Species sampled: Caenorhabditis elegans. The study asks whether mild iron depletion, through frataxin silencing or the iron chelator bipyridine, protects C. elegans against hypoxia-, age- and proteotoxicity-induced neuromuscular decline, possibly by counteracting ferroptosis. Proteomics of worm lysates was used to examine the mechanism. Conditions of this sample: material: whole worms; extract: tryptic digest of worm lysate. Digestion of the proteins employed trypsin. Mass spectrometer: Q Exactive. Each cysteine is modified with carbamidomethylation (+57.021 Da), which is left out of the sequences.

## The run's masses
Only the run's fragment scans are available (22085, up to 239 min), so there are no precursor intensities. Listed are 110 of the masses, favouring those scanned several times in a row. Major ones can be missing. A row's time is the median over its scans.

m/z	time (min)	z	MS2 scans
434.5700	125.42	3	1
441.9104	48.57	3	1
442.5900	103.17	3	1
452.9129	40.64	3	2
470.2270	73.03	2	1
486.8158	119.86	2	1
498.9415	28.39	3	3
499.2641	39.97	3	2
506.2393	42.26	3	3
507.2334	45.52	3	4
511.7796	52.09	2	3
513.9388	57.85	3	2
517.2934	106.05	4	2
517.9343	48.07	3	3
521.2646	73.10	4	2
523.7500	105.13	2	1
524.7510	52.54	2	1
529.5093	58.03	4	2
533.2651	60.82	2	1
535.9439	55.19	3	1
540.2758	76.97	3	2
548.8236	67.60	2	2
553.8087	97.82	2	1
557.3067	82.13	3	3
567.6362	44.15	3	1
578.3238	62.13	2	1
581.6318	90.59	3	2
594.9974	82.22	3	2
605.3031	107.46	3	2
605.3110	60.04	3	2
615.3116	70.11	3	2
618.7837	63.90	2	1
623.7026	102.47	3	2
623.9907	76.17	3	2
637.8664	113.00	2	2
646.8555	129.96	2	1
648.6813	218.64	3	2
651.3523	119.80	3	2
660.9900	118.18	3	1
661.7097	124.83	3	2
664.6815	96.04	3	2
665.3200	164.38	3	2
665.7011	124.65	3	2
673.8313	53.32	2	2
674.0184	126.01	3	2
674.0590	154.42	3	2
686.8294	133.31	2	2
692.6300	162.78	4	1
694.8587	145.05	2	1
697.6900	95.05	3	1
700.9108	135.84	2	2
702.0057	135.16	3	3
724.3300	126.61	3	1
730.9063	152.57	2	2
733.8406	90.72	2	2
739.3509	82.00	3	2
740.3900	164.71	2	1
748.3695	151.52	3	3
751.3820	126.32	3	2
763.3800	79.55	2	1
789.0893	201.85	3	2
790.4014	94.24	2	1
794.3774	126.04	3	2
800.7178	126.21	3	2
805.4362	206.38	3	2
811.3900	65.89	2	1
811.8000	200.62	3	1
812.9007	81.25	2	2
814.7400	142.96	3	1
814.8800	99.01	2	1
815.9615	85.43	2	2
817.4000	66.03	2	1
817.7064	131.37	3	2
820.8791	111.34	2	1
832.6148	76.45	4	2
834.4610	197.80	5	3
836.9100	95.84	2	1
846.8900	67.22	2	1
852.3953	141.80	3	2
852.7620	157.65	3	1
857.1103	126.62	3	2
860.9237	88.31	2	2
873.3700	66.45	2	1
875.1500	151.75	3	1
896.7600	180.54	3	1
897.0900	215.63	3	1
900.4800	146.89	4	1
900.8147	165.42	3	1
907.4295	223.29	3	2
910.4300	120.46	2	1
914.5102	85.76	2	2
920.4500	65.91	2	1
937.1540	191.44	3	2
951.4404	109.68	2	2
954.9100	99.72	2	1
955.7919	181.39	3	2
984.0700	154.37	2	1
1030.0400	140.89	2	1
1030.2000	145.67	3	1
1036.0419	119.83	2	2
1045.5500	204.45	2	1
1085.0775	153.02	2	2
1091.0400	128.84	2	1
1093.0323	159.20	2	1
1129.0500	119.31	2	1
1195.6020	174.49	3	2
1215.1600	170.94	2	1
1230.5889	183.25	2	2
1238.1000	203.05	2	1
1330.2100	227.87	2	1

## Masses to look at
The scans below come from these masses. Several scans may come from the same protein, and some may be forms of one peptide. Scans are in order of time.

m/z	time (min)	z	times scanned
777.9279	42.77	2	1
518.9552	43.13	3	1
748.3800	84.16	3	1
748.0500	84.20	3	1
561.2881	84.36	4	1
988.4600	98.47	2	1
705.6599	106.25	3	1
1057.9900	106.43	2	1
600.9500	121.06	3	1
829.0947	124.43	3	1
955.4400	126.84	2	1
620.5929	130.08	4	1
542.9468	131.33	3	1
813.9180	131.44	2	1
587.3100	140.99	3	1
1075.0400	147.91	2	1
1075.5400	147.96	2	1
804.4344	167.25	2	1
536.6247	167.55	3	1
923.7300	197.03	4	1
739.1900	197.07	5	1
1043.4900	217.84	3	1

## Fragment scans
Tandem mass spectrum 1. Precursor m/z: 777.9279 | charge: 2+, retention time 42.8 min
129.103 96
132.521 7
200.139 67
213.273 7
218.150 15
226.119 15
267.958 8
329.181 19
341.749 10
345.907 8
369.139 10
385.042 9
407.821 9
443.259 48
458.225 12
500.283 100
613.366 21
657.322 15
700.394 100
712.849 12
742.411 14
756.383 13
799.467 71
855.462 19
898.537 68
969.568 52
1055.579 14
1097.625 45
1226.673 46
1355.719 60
Peaks accounted for: 700.39: y7, 500.28: y5, 129.10: y1-H2O, 799.47: y8, 898.54: y9, 200.14: b2, 1355.72: y13, 969.57: y10, 443.26: y4, 1226.67: y12, 1097.63: y11, 613.37: y6, 329.18: b3, 855.46: b8, 657.32: b6, 226.12: int PQ, 218.15: y2, 742.41: y14^2, 1055.58: b10, 756.38: b7, 458.23: b4
Candidates:
- AKEEQAVVSLGPQAK: near certain
Source protein: Small ribosomal subunit protein uS11 (rps-14, P48150)

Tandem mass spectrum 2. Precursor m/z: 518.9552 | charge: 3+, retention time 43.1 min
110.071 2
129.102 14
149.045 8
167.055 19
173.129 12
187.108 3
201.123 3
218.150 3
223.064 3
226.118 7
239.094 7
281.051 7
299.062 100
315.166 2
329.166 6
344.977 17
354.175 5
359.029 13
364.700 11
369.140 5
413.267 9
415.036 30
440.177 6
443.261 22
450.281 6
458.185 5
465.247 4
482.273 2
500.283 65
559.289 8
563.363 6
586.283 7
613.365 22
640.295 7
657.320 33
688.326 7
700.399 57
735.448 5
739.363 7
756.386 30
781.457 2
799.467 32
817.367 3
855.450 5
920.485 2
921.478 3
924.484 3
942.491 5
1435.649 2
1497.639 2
Same neutral mass as scan 1, in a different charge state and at about the same time. Shared peaks include that scan's b7, b8, y2, y4, y5, y6, y7 and y8.
Peaks accounted for: 500.28: y5, 700.40: y7, 657.32: b6, 799.47: y8, 756.39: b7, 443.26: y4, 613.37: y6, 129.10: y1-H2O, 586.28: b5, 226.12: int PQ, 640.30: b6-NH3, 739.36: b7-NH3, 329.17: b6^2, 354.18: int GPQA, 855.45: b8, 942.49: b9, 458.19: int EEQA, 187.11: int VS, 924.48: b9-H2O, 201.12: y2-NH3, 218.15: y2, 781.46: y8-H2O
Candidates:
- AKEEQAVVSLGPQAK: near certain
Source protein: Small ribosomal subunit protein uS11 (rps-14, P48150)

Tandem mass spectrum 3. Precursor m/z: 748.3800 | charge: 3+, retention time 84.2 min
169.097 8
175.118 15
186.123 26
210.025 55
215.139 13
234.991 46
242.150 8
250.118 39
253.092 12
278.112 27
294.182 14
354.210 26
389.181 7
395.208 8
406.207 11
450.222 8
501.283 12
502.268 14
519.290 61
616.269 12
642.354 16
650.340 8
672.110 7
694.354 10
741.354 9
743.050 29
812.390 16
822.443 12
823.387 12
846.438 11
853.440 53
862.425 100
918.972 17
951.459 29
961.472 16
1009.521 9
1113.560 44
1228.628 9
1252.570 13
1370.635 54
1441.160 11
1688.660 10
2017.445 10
Peaks accounted for: 862.43: y16^2, 519.29: b4, 1370.64: y12, 250.12: a2, 278.11: b2, 354.21: int PAGK, 186.12: int GK, 918.97: y17^2, 812.39: y7, 294.18: y2, 502.27: b4-NH3, 501.28: b4-H2O, 406.21: b3, 741.35: y6, 169.10: int PA, 389.18: b3-NH3
Candidates:
- NYKIPAGKPANEFAFNGEFK via the M+1 peak: very likely
Source protein: Inorganic pyrophosphatase 1 (pyp-1, Q18680)

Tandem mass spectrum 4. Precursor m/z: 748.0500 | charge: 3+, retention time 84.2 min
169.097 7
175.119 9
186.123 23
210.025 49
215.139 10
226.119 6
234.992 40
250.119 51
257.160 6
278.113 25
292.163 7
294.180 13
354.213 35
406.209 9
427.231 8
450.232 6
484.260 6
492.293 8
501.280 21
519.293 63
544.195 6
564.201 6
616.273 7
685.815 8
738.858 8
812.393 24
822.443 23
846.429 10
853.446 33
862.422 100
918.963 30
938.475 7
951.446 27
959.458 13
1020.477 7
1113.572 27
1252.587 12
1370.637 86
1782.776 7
Peaks accounted for: 862.42: y16^2, 1370.64: y12, 519.29: b4, 250.12: a2, 354.21: int PAGK, 918.96: y17^2, 278.11: b2, 812.39: y7, 186.12: int GK, 501.28: b4-H2O, 294.18: y2, 959.46: y8, 406.21: b3, 685.82: y12^2, 169.10: int PA, 292.16: int YK, 257.16: int AGK, 226.12: int PAG
Candidates:
- NYKIPAGKPANEFAFNGEFK: very likely
Source protein: Inorganic pyrophosphatase 1 (pyp-1, Q18680)

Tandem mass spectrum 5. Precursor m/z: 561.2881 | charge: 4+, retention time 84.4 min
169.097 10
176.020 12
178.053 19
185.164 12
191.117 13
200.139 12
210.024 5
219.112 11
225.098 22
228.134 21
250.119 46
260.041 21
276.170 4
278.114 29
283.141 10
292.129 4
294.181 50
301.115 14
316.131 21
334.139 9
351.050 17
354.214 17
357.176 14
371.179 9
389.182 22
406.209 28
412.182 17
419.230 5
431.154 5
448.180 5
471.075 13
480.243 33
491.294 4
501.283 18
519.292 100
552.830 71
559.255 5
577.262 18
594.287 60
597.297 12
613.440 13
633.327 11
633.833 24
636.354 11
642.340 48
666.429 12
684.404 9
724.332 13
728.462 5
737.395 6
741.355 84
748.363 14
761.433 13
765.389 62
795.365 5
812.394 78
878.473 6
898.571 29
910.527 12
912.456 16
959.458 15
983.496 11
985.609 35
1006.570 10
Same neutral mass as scan 4, in a different charge state and at about the same time. The peaks in common include scan 4's b2, b3, b4, y2, y7 and y8.
Peaks accounted for: 519.29: b4, 741.36: y6, 812.39: y7, 594.29: y5, 294.18: y2, 642.34: b12^2, 250.12: a2, 480.24: y4, 278.11: b2, 406.21: b3, 633.83: b12-NH3^2, 389.18: b3-NH3, 316.13: int GEF-H2O, 501.28: b4-H2O, 577.26: y5-NH3, 354.21: int PAGK, 412.18: int PANE, 959.46: y8, 301.12: int NGE, 191.12: int FA-CO, 724.33: y6-NH3, 219.11: int FA, 283.14: int PAN, 169.10: int PA, 371.18: y6^2, 334.14: int GEF, 795.37: y7-NH3, 448.18: int FNGE, 491.29: a4, 276.17: y2-H2O
Candidates:
- NYKIPAGKPANEFAFNGEFK: very likely
Source protein: Inorganic pyrophosphatase 1 (pyp-1, Q18680)

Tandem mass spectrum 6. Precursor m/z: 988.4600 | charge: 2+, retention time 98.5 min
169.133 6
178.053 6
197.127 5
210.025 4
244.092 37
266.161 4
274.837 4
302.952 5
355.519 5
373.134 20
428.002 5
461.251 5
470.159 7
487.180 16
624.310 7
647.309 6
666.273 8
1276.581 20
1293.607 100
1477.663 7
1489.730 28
Peaks accounted for: 1293.61: y10, 244.09: b2, 1489.73: y12, 1276.58: y10-NH3, 373.13: b3, 487.18: b4, 666.27: b6-NH3, 624.31: y4, 647.31: y10^2, 169.13: int PV-CO, 461.25: y3, 197.13: int PV
Candidates:
- NEENPVPENSLEYWQK: very likely
Source protein: Lupus La protein (ssb-1, O01806)

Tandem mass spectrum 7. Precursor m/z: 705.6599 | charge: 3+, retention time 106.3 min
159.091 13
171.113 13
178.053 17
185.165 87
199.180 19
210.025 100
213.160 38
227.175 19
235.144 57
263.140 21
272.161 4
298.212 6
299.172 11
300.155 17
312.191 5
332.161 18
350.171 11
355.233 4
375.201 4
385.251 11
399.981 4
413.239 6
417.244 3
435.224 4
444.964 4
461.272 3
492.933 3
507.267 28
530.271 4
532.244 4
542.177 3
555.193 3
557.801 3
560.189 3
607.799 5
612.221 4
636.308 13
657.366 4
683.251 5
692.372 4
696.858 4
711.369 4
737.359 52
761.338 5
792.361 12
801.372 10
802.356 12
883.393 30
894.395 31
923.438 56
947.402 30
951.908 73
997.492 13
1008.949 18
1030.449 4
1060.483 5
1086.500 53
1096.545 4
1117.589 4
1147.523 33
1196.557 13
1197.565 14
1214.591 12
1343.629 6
Peaks accounted for: 185.17: a2, 951.91: y15^2, 923.44: y7, 1086.50: y8, 737.36: y6, 213.16: b2, 894.40: y14^2, 507.27: y4, 1197.57: y9-NH3, 159.09: imm(W), 636.31: y5, 792.36: y12-H2O^2, 1214.59: y9, 801.37: y12^2, 1343.63: y10, 607.80: y9^2
Candidates:
- VLDGEEEEKYWTEFNAR: near certain
Source protein: Lupus La protein (ssb-1, O01806)

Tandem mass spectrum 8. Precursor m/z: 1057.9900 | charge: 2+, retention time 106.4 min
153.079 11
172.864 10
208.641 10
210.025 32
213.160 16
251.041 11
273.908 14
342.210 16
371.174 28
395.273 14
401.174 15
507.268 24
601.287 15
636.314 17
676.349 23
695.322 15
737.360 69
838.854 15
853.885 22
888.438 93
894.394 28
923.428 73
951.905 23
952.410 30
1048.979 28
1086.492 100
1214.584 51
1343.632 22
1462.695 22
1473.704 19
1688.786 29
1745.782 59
The same neutral mass as scan 7, at another charge and at about the same time. Recurring here: that scan's y5, y6, y7, y8, y9, y10, y14^2 and y15^2.
Peaks accounted for: 1086.49: y8, 923.43: y7, 737.36: y6, 1214.58: y9, 952.41: y15^2 iso1, 894.39: y14^2, 1048.98: p-H2O^2, 507.27: y4, 951.91: y15^2, 1343.63: y10, 636.31: y5, 213.16: b2
Candidates:
- VLDGEEEEKYWTEFNAR: near certain
Source protein: Lupus La protein (ssb-1, O01806)

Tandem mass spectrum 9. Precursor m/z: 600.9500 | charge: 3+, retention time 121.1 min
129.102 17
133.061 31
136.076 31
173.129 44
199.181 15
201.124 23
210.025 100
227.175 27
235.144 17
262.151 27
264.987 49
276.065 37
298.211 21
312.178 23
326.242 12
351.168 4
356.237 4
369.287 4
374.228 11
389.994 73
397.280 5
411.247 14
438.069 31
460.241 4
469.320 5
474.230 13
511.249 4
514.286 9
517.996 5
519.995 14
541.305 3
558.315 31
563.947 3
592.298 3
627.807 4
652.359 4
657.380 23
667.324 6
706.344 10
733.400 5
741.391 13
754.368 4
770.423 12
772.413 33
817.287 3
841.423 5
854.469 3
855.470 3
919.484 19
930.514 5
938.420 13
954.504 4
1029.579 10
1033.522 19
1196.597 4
Peaks accounted for: 276.07: b2, 772.41: y6, 558.32: y4, 136.08: imm(Y), 657.38: y5, 312.18: y2, 1033.52: y8, 919.48: y7, 411.25: y3, 706.34: y12^2, 1196.60: y9, 754.37: y13-NH3^2, 460.24: y7^2
Candidates:
- DCLGTGYNFDVFVHR via the M+1 peak: very likely

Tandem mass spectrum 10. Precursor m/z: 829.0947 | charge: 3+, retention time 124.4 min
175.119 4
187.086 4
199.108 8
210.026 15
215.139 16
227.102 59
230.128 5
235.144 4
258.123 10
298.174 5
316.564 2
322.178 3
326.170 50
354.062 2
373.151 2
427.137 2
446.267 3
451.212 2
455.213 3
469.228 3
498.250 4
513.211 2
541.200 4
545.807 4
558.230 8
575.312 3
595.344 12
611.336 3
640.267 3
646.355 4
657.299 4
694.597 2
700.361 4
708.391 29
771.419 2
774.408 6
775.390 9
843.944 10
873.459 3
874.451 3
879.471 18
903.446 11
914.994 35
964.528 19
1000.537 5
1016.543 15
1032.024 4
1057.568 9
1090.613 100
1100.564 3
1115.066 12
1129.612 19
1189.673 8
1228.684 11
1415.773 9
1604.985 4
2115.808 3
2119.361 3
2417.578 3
Peaks accounted for: 914.99: y18^2, 1129.61: y10, 964.53: y19^2, 879.47: y17^2, 1016.54: y9, 1228.68: y11, 903.45: y8, 258.12: b2, 843.94: y16^2, 775.39: y7, 558.23: b5, 230.13: a2, 175.12: y1, 646.36: y6, 657.30: b6, 541.20: b5-NH3, 446.27: y4, 640.27: b6-NH3, 575.31: y5, 373.15: b3
Candidates:
- AWDNAVAAGTDGKVILQEAELSAR: near certain
Source protein: Lupus La protein (ssb-1, O01806)

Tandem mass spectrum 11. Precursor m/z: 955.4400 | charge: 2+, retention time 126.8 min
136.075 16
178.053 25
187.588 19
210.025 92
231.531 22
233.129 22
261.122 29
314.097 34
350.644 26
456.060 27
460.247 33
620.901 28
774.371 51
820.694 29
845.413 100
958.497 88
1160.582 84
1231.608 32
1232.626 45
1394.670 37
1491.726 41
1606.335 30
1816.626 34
Peaks accounted for: 845.41: y8, 958.50: y9, 1160.58: y11, 774.37: y7, 1491.73: y14, 1394.67: y13, 314.10: b3-H2O, 460.25: y4, 1231.61: y12, 261.12: int PY, 233.13: int PY-CO, 136.08: imm(Y)
Candidates:
- DESSPYAAMLAAQDVADR: very likely
Source protein: Small ribosomal subunit protein uS11 (rps-14, P48150)

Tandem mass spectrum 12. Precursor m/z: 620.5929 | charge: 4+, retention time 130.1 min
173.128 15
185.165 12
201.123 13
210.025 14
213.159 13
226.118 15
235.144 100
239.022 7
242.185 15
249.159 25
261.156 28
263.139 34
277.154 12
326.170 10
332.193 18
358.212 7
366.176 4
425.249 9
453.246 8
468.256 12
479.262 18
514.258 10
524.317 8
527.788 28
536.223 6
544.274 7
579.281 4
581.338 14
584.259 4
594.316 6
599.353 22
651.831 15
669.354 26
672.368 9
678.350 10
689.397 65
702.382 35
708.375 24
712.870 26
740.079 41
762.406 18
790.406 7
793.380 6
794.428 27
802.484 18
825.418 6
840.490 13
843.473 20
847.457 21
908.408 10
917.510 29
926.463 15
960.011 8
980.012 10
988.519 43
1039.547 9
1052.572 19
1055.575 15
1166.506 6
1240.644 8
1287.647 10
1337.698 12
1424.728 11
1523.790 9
Peaks accounted for: 235.14: a2, 689.40: y6, 988.52: y18^2, 263.14: b2, 917.51: y8, 261.16: y2, 527.79: y9^2, 669.35: y11^2, 712.87: y12^2, 249.16: int YI-CO, 847.46: y15^2, 843.47: b8, 1052.57: y19^2, 762.41: y13^2, 479.26: y4, 332.19: y3, 802.48: y7, 226.12: int PQ, 242.19: int IK, 213.16: int IV, 1337.70: y11, 277.15: int YI, 185.17: int IV-CO, 1424.73: y12, 326.17: int DIP, 980.01: y18-NH3^2, 672.37: y6-NH3, 1523.79: y13, 960.01: y17^2, 1240.64: y10, 358.21: b3-H2O, 536.22: int PWHD, 366.18: int HDI
Candidates:
- VYIKGPQGIVSPWHDIPLFANK: near certain
Source protein: Inorganic pyrophosphatase 1 (pyp-1, Q18680)

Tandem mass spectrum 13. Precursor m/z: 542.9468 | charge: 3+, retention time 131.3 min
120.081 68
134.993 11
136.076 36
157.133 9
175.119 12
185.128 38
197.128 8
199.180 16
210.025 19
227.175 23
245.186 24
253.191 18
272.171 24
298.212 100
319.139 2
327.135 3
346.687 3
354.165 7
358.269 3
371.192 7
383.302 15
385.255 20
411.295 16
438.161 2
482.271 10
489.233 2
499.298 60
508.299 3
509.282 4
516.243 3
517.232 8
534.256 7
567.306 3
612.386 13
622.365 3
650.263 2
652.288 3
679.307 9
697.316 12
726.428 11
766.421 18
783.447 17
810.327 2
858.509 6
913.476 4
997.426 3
Peaks accounted for: 120.08: imm(F), 499.30: y4, 136.08: imm(Y), 272.17: y2, 385.26: y3, 766.42: y7-NH3, 783.45: y7, 612.39: y5, 697.32: b5, 175.12: y1, 726.43: y6, 482.27: y4-NH3, 679.31: b5-H2O, 517.23: b4-NH3, 371.19: b3, 354.17: b3-NH3, 534.26: b4, 516.24: b4-H2O, 327.14: int YY, 319.14: int FGN
Candidates:
- QLEYYFGNINLPR: near certain
Source protein: Lupus La protein (ssb-1, O01806)

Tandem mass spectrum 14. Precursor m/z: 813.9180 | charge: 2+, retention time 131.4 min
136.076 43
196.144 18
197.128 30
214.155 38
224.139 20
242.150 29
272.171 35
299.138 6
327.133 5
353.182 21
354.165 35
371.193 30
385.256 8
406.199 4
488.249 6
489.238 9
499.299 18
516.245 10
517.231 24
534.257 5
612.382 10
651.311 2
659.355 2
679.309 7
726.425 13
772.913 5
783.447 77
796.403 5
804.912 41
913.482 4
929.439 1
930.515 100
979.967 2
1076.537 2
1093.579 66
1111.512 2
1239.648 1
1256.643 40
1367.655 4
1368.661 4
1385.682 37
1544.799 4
The same neutral mass as scan 13, at another charge and at about the same time. Recurring here: scan 13's b3, b4, y2, y3, y4, y5, y6 and y7.
Peaks accounted for: 930.52: y8, 783.45: y7, 1093.58: y9, 136.08: imm(Y), 804.91: p-H2O^2, 1256.64: y10, 214.16: a2, 1385.68: y11, 272.17: y2, 354.17: b3-NH3, 371.19: b3, 242.15: b2, 517.23: b4-NH3, 353.18: b3-H2O, 224.14: b2-H2O, 499.30: y4, 726.43: y6, 612.38: y5, 516.25: b4-H2O, 385.26: y3, 679.31: b5-H2O, 299.14: int YY-CO, 534.26: b4, 327.13: int YY, 913.48: y8-NH3, 1368.66: y11-NH3, 406.20: int LEY, 1111.51: b9-NH3
Candidates:
- QLEYYFGNINLPR: near certain
Source protein: Lupus La protein (ssb-1, O01806)

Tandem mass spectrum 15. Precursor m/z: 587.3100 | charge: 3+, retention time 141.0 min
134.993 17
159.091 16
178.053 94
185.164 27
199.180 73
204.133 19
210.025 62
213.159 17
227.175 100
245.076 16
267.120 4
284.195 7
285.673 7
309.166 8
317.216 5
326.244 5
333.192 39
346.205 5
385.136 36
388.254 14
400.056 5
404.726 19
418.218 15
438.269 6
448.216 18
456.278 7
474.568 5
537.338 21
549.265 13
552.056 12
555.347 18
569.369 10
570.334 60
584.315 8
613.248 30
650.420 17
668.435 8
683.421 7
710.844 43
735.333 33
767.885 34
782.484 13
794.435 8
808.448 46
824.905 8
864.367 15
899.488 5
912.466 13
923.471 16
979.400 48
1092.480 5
Peaks accounted for: 979.40: y8, 333.19: y2, 735.33: y6, 185.16: a2, 537.34: b6-H2O, 555.35: b6, 448.22: y3, 213.16: b2, 650.42: b7-H2O, 159.09: imm(W), 864.37: y7, 549.27: y4, 668.44: b7, 1092.48: y9
Candidates:
- VLGTLALIDEGETDWK: near certain
Source protein: Inorganic pyrophosphatase 1 (pyp-1, Q18680)

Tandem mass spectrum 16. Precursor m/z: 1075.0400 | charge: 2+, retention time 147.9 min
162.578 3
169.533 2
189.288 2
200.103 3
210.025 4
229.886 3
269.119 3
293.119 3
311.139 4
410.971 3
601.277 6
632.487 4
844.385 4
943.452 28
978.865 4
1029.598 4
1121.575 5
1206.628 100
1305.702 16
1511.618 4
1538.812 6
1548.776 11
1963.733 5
Peaks accounted for: 1206.63: y10, 943.45: b8, 1305.70: y11, 1548.78: y13, 601.28: b5, 844.39: b7
Candidates:
- LKEDDGWVPITTMLNFNR: toss-up
Source protein: Lupus La protein (ssb-1, O01806), if the peptide is right

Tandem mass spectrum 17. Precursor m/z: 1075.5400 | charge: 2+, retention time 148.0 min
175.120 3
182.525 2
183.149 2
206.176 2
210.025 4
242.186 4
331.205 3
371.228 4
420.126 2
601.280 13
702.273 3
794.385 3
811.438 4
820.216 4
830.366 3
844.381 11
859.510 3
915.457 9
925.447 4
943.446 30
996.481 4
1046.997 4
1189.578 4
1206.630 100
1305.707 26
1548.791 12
Peaks accounted for: 1206.63: y10, 943.45: b8, 1305.71: y11, 601.28: b5, 1548.79: y13, 844.38: b7, 915.46: a8, 996.48: y8, 925.45: b8-H2O, 371.23: b3, 242.19: b2, 794.39: y6, 175.12: y1
Candidates:
- LKEDDGWVPITTMLNFNR via the M+1 peak: very likely
Source protein: Lupus La protein (ssb-1, O01806)

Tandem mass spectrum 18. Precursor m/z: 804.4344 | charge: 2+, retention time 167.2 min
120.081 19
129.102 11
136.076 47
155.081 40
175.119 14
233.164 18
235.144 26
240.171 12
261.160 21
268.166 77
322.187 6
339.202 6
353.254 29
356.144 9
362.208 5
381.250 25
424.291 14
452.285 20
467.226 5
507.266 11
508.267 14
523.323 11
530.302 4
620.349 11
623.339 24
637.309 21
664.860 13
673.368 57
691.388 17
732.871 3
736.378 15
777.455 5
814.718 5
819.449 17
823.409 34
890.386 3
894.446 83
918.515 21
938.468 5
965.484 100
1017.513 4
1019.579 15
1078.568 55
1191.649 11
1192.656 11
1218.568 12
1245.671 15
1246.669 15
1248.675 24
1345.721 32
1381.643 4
Peaks accounted for: 965.48: y8, 894.45: y7, 268.17: int PGL, 673.37: y12^2, 1078.57: y9, 136.08: imm(Y), 155.08: int PG, 823.41: y6, 1345.72: y12, 235.14: a2, 381.25: int PGLL, 1248.68: y11, 637.31: y4, 452.29: int PGLLA, 120.08: imm(F), 736.38: y5, 508.27: y3, 175.12: y1, 664.86: y12-NH3^2, 1192.66: y10 iso1, 1191.65: y10, 523.32: int PGLLAA, 322.19: y2, 530.30: b5
Candidates:
- VYPGLLAASVEWFR: near certain
Source protein: Inorganic pyrophosphatase 1 (pyp-1, Q18680)
Another precursor seems to contribute: SQIGERPSAYEYIVQALFGQR, 3+, precursor 804.75. Ions: 507.27: y4, 620.35: y5, 691.39: y6, 819.45: y7, 918.52: y8, 1218.57: b11, 1381.64: b12

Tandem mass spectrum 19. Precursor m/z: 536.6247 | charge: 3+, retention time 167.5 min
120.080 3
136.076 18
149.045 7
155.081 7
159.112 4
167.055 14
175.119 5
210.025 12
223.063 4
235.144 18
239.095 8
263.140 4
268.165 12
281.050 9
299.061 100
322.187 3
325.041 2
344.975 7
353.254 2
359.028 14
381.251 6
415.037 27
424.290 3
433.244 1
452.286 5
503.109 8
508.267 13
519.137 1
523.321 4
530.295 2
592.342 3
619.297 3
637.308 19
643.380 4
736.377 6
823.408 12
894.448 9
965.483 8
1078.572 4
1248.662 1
The same neutral mass as scan 18, at another charge and at about the same time. Shared peaks include scan 18's y3, y4, y5, y6, y7, y8, y9 and y11.
Peaks accounted for: 637.31: y4, 235.14: a2, 136.08: imm(Y), 508.27: y3, 823.41: y6, 268.17: int PGL, 894.45: y7, 965.48: y8, 381.25: int PGLL, 736.38: y5, 175.12: y1, 452.29: int PGLLA, 263.14: b2, 523.32: int PGLLAA, 1078.57: y9, 643.38: b6, 322.19: y2, 120.08: imm(F), 619.30: y4-H2O, 530.30: b5, 1248.66: y11
Candidates:
- VYPGLLAASVEWFR: near certain
Source protein: Inorganic pyrophosphatase 1 (pyp-1, Q18680)

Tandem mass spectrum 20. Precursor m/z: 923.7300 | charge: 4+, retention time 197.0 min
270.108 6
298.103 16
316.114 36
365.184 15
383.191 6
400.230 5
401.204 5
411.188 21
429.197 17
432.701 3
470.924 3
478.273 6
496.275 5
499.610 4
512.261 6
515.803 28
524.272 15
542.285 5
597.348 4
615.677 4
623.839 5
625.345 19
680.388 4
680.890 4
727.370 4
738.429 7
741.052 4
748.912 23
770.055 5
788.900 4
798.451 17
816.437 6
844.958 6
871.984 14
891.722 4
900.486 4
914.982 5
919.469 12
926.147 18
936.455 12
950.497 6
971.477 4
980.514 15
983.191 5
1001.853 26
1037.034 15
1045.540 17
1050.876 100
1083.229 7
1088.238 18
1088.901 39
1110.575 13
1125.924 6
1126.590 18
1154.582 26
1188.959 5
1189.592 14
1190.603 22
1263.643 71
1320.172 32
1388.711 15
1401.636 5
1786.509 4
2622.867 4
Peaks accounted for: 1050.88: y28^3, 1263.64: y22^2, 316.11: b3, 1320.17: y23^2, 515.80: y9^2, 1001.85: y27^3, 1154.58: y20^2, 748.91: y13^2, 411.19: b4-H2O, 926.15: y24^3, 798.45: y14^2, 429.20: b4, 298.10: b3-H2O, 524.27: b5-H2O, 1388.71: y24^2, 871.98: y15^2, 919.47: p-NH3^4, 542.29: b5, 401.20: a4, 770.06: y20^3, 623.84: y11^2, 680.89: y12^2 iso1, 741.05: y19^3, 499.61: y13^3, 680.39: y12^2, 727.37: b14-H2O^2, 900.49: y8-NH3
Candidates:
- EGELIFGVAHIFASFN(deam)DTFVHITDISGRETIVR: toss-up
- EGELIFGVAHIFASFNDTFVHITDISGRETIVR via the M+1 peak: toss-up
Source protein: Small ribosomal subunit protein uS11 (rps-14, P48150)

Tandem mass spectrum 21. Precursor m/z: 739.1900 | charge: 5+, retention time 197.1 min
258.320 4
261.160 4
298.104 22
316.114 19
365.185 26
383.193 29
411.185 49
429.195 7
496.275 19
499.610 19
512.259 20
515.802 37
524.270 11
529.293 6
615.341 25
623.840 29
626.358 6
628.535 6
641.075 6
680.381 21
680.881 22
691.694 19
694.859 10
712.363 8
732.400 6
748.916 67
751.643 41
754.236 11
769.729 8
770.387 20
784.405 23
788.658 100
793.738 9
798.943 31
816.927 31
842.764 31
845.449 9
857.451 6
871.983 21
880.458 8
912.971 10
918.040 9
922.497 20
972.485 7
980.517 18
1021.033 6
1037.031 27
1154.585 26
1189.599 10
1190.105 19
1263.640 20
Peaks accounted for: 748.92: y13^2, 411.19: b4-H2O, 515.80: y9^2, 623.84: y11^2, 1037.03: y18^2, 615.34: y16^3, 298.10: b3-H2O, 680.88: y12^2 iso1, 871.98: y15^2, 680.38: y12^2, 922.50: y16^2, 499.61: y13^3, 691.69: y18^3, 316.11: b3, 1190.11: y21^2 iso1, 524.27: b5-H2O, 1189.60: y21^2, 845.45: b8, 769.73: y20^3, 429.20: b4, 261.16: int IF
Candidates:
- EGELIFGVAHIFASFNDTFVHITDISGRETIVR via the M+1 peak: likely
- EGELIFGVAHIFASFN(deam)DTFVHITDISGRETIVR: long shot
Source protein: Small ribosomal subunit protein uS11 (rps-14, P48150)

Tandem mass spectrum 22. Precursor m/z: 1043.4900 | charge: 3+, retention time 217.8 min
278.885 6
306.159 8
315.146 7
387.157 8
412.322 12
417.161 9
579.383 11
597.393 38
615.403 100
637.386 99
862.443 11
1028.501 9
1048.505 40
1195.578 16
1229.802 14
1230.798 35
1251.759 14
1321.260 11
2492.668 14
Peaks accounted for: 1048.51: y9, 1195.58: y10, 862.44: y7, 306.16: y2
Candidates:
- GFSTDTQLDDIIQWANQFGETENVLMR: toss-up
Source protein: Lupus La protein (ssb-1, O01806), if the peptide is right

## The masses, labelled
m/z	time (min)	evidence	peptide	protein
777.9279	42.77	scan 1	AKEEQAVVSLGPQAK	rps-14
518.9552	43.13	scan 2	AKEEQAVVSLGPQAK	rps-14
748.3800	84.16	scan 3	NYKIPAGKPANEFAFNGEFK via the M+1 peak	pyp-1
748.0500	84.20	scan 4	NYKIPAGKPANEFAFNGEFK	pyp-1
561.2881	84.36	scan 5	NYKIPAGKPANEFAFNGEFK	pyp-1
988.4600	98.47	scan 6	NEENPVPENSLEYWQK	ssb-1
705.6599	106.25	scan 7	VLDGEEEEKYWTEFNAR	ssb-1
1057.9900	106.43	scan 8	VLDGEEEEKYWTEFNAR	ssb-1
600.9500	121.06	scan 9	DCLGTGYNFDVFVHR via the M+1 peak	-
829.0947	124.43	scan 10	AWDNAVAAGTDGKVILQEAELSAR	ssb-1
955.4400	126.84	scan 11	DESSPYAAMLAAQDVADR	rps-14
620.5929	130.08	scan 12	VYIKGPQGIVSPWHDIPLFANK	pyp-1
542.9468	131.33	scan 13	QLEYYFGNINLPR	ssb-1
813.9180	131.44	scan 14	QLEYYFGNINLPR	ssb-1
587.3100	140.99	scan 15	VLGTLALIDEGETDWK	pyp-1
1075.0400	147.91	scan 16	LKEDDGWVPITTMLNFNR (uncertain)	ssb-1, if the peptide is right
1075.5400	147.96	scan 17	LKEDDGWVPITTMLNFNR via the M+1 peak	ssb-1
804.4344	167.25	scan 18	VYPGLLAASVEWFR	pyp-1
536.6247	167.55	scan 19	VYPGLLAASVEWFR	pyp-1
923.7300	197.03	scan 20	EGELIFGVAHIFASFN(deam)DTFVHITDISGRETIVR (uncertain)	rps-14
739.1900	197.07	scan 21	EGELIFGVAHIFASFNDTFVHITDISGRETIVR via the M+1 peak (uncertain)	rps-14
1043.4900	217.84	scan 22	GFSTDTQLDDIIQWANQFGETENVLMR (uncertain)	ssb-1, if the peptide is right

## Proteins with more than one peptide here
- Scans 1, 2, 11, 20 and 21: 3 peptides of Small ribosomal subunit protein uS11 (rps-14, P48150). These scans cover residues 9-56 and 68-85 of its 152 residues.
- Scans 3, 4, 5, 12, 15, 18 and 19: 4 peptides of Inorganic pyrophosphatase 1 (pyp-1, Q18680). These scans cover residues 161-182, 283-298 and 321-354 of its 427 residues.
- Scans 6, 7, 8, 10, 13, 14 and 17: 5 peptides of Lupus La protein (ssb-1, O01806). These scans cover residues 19-31, 39-56, 91-106 and 283-323 of its 396 residues. Scans 16 and 22 may belong here too.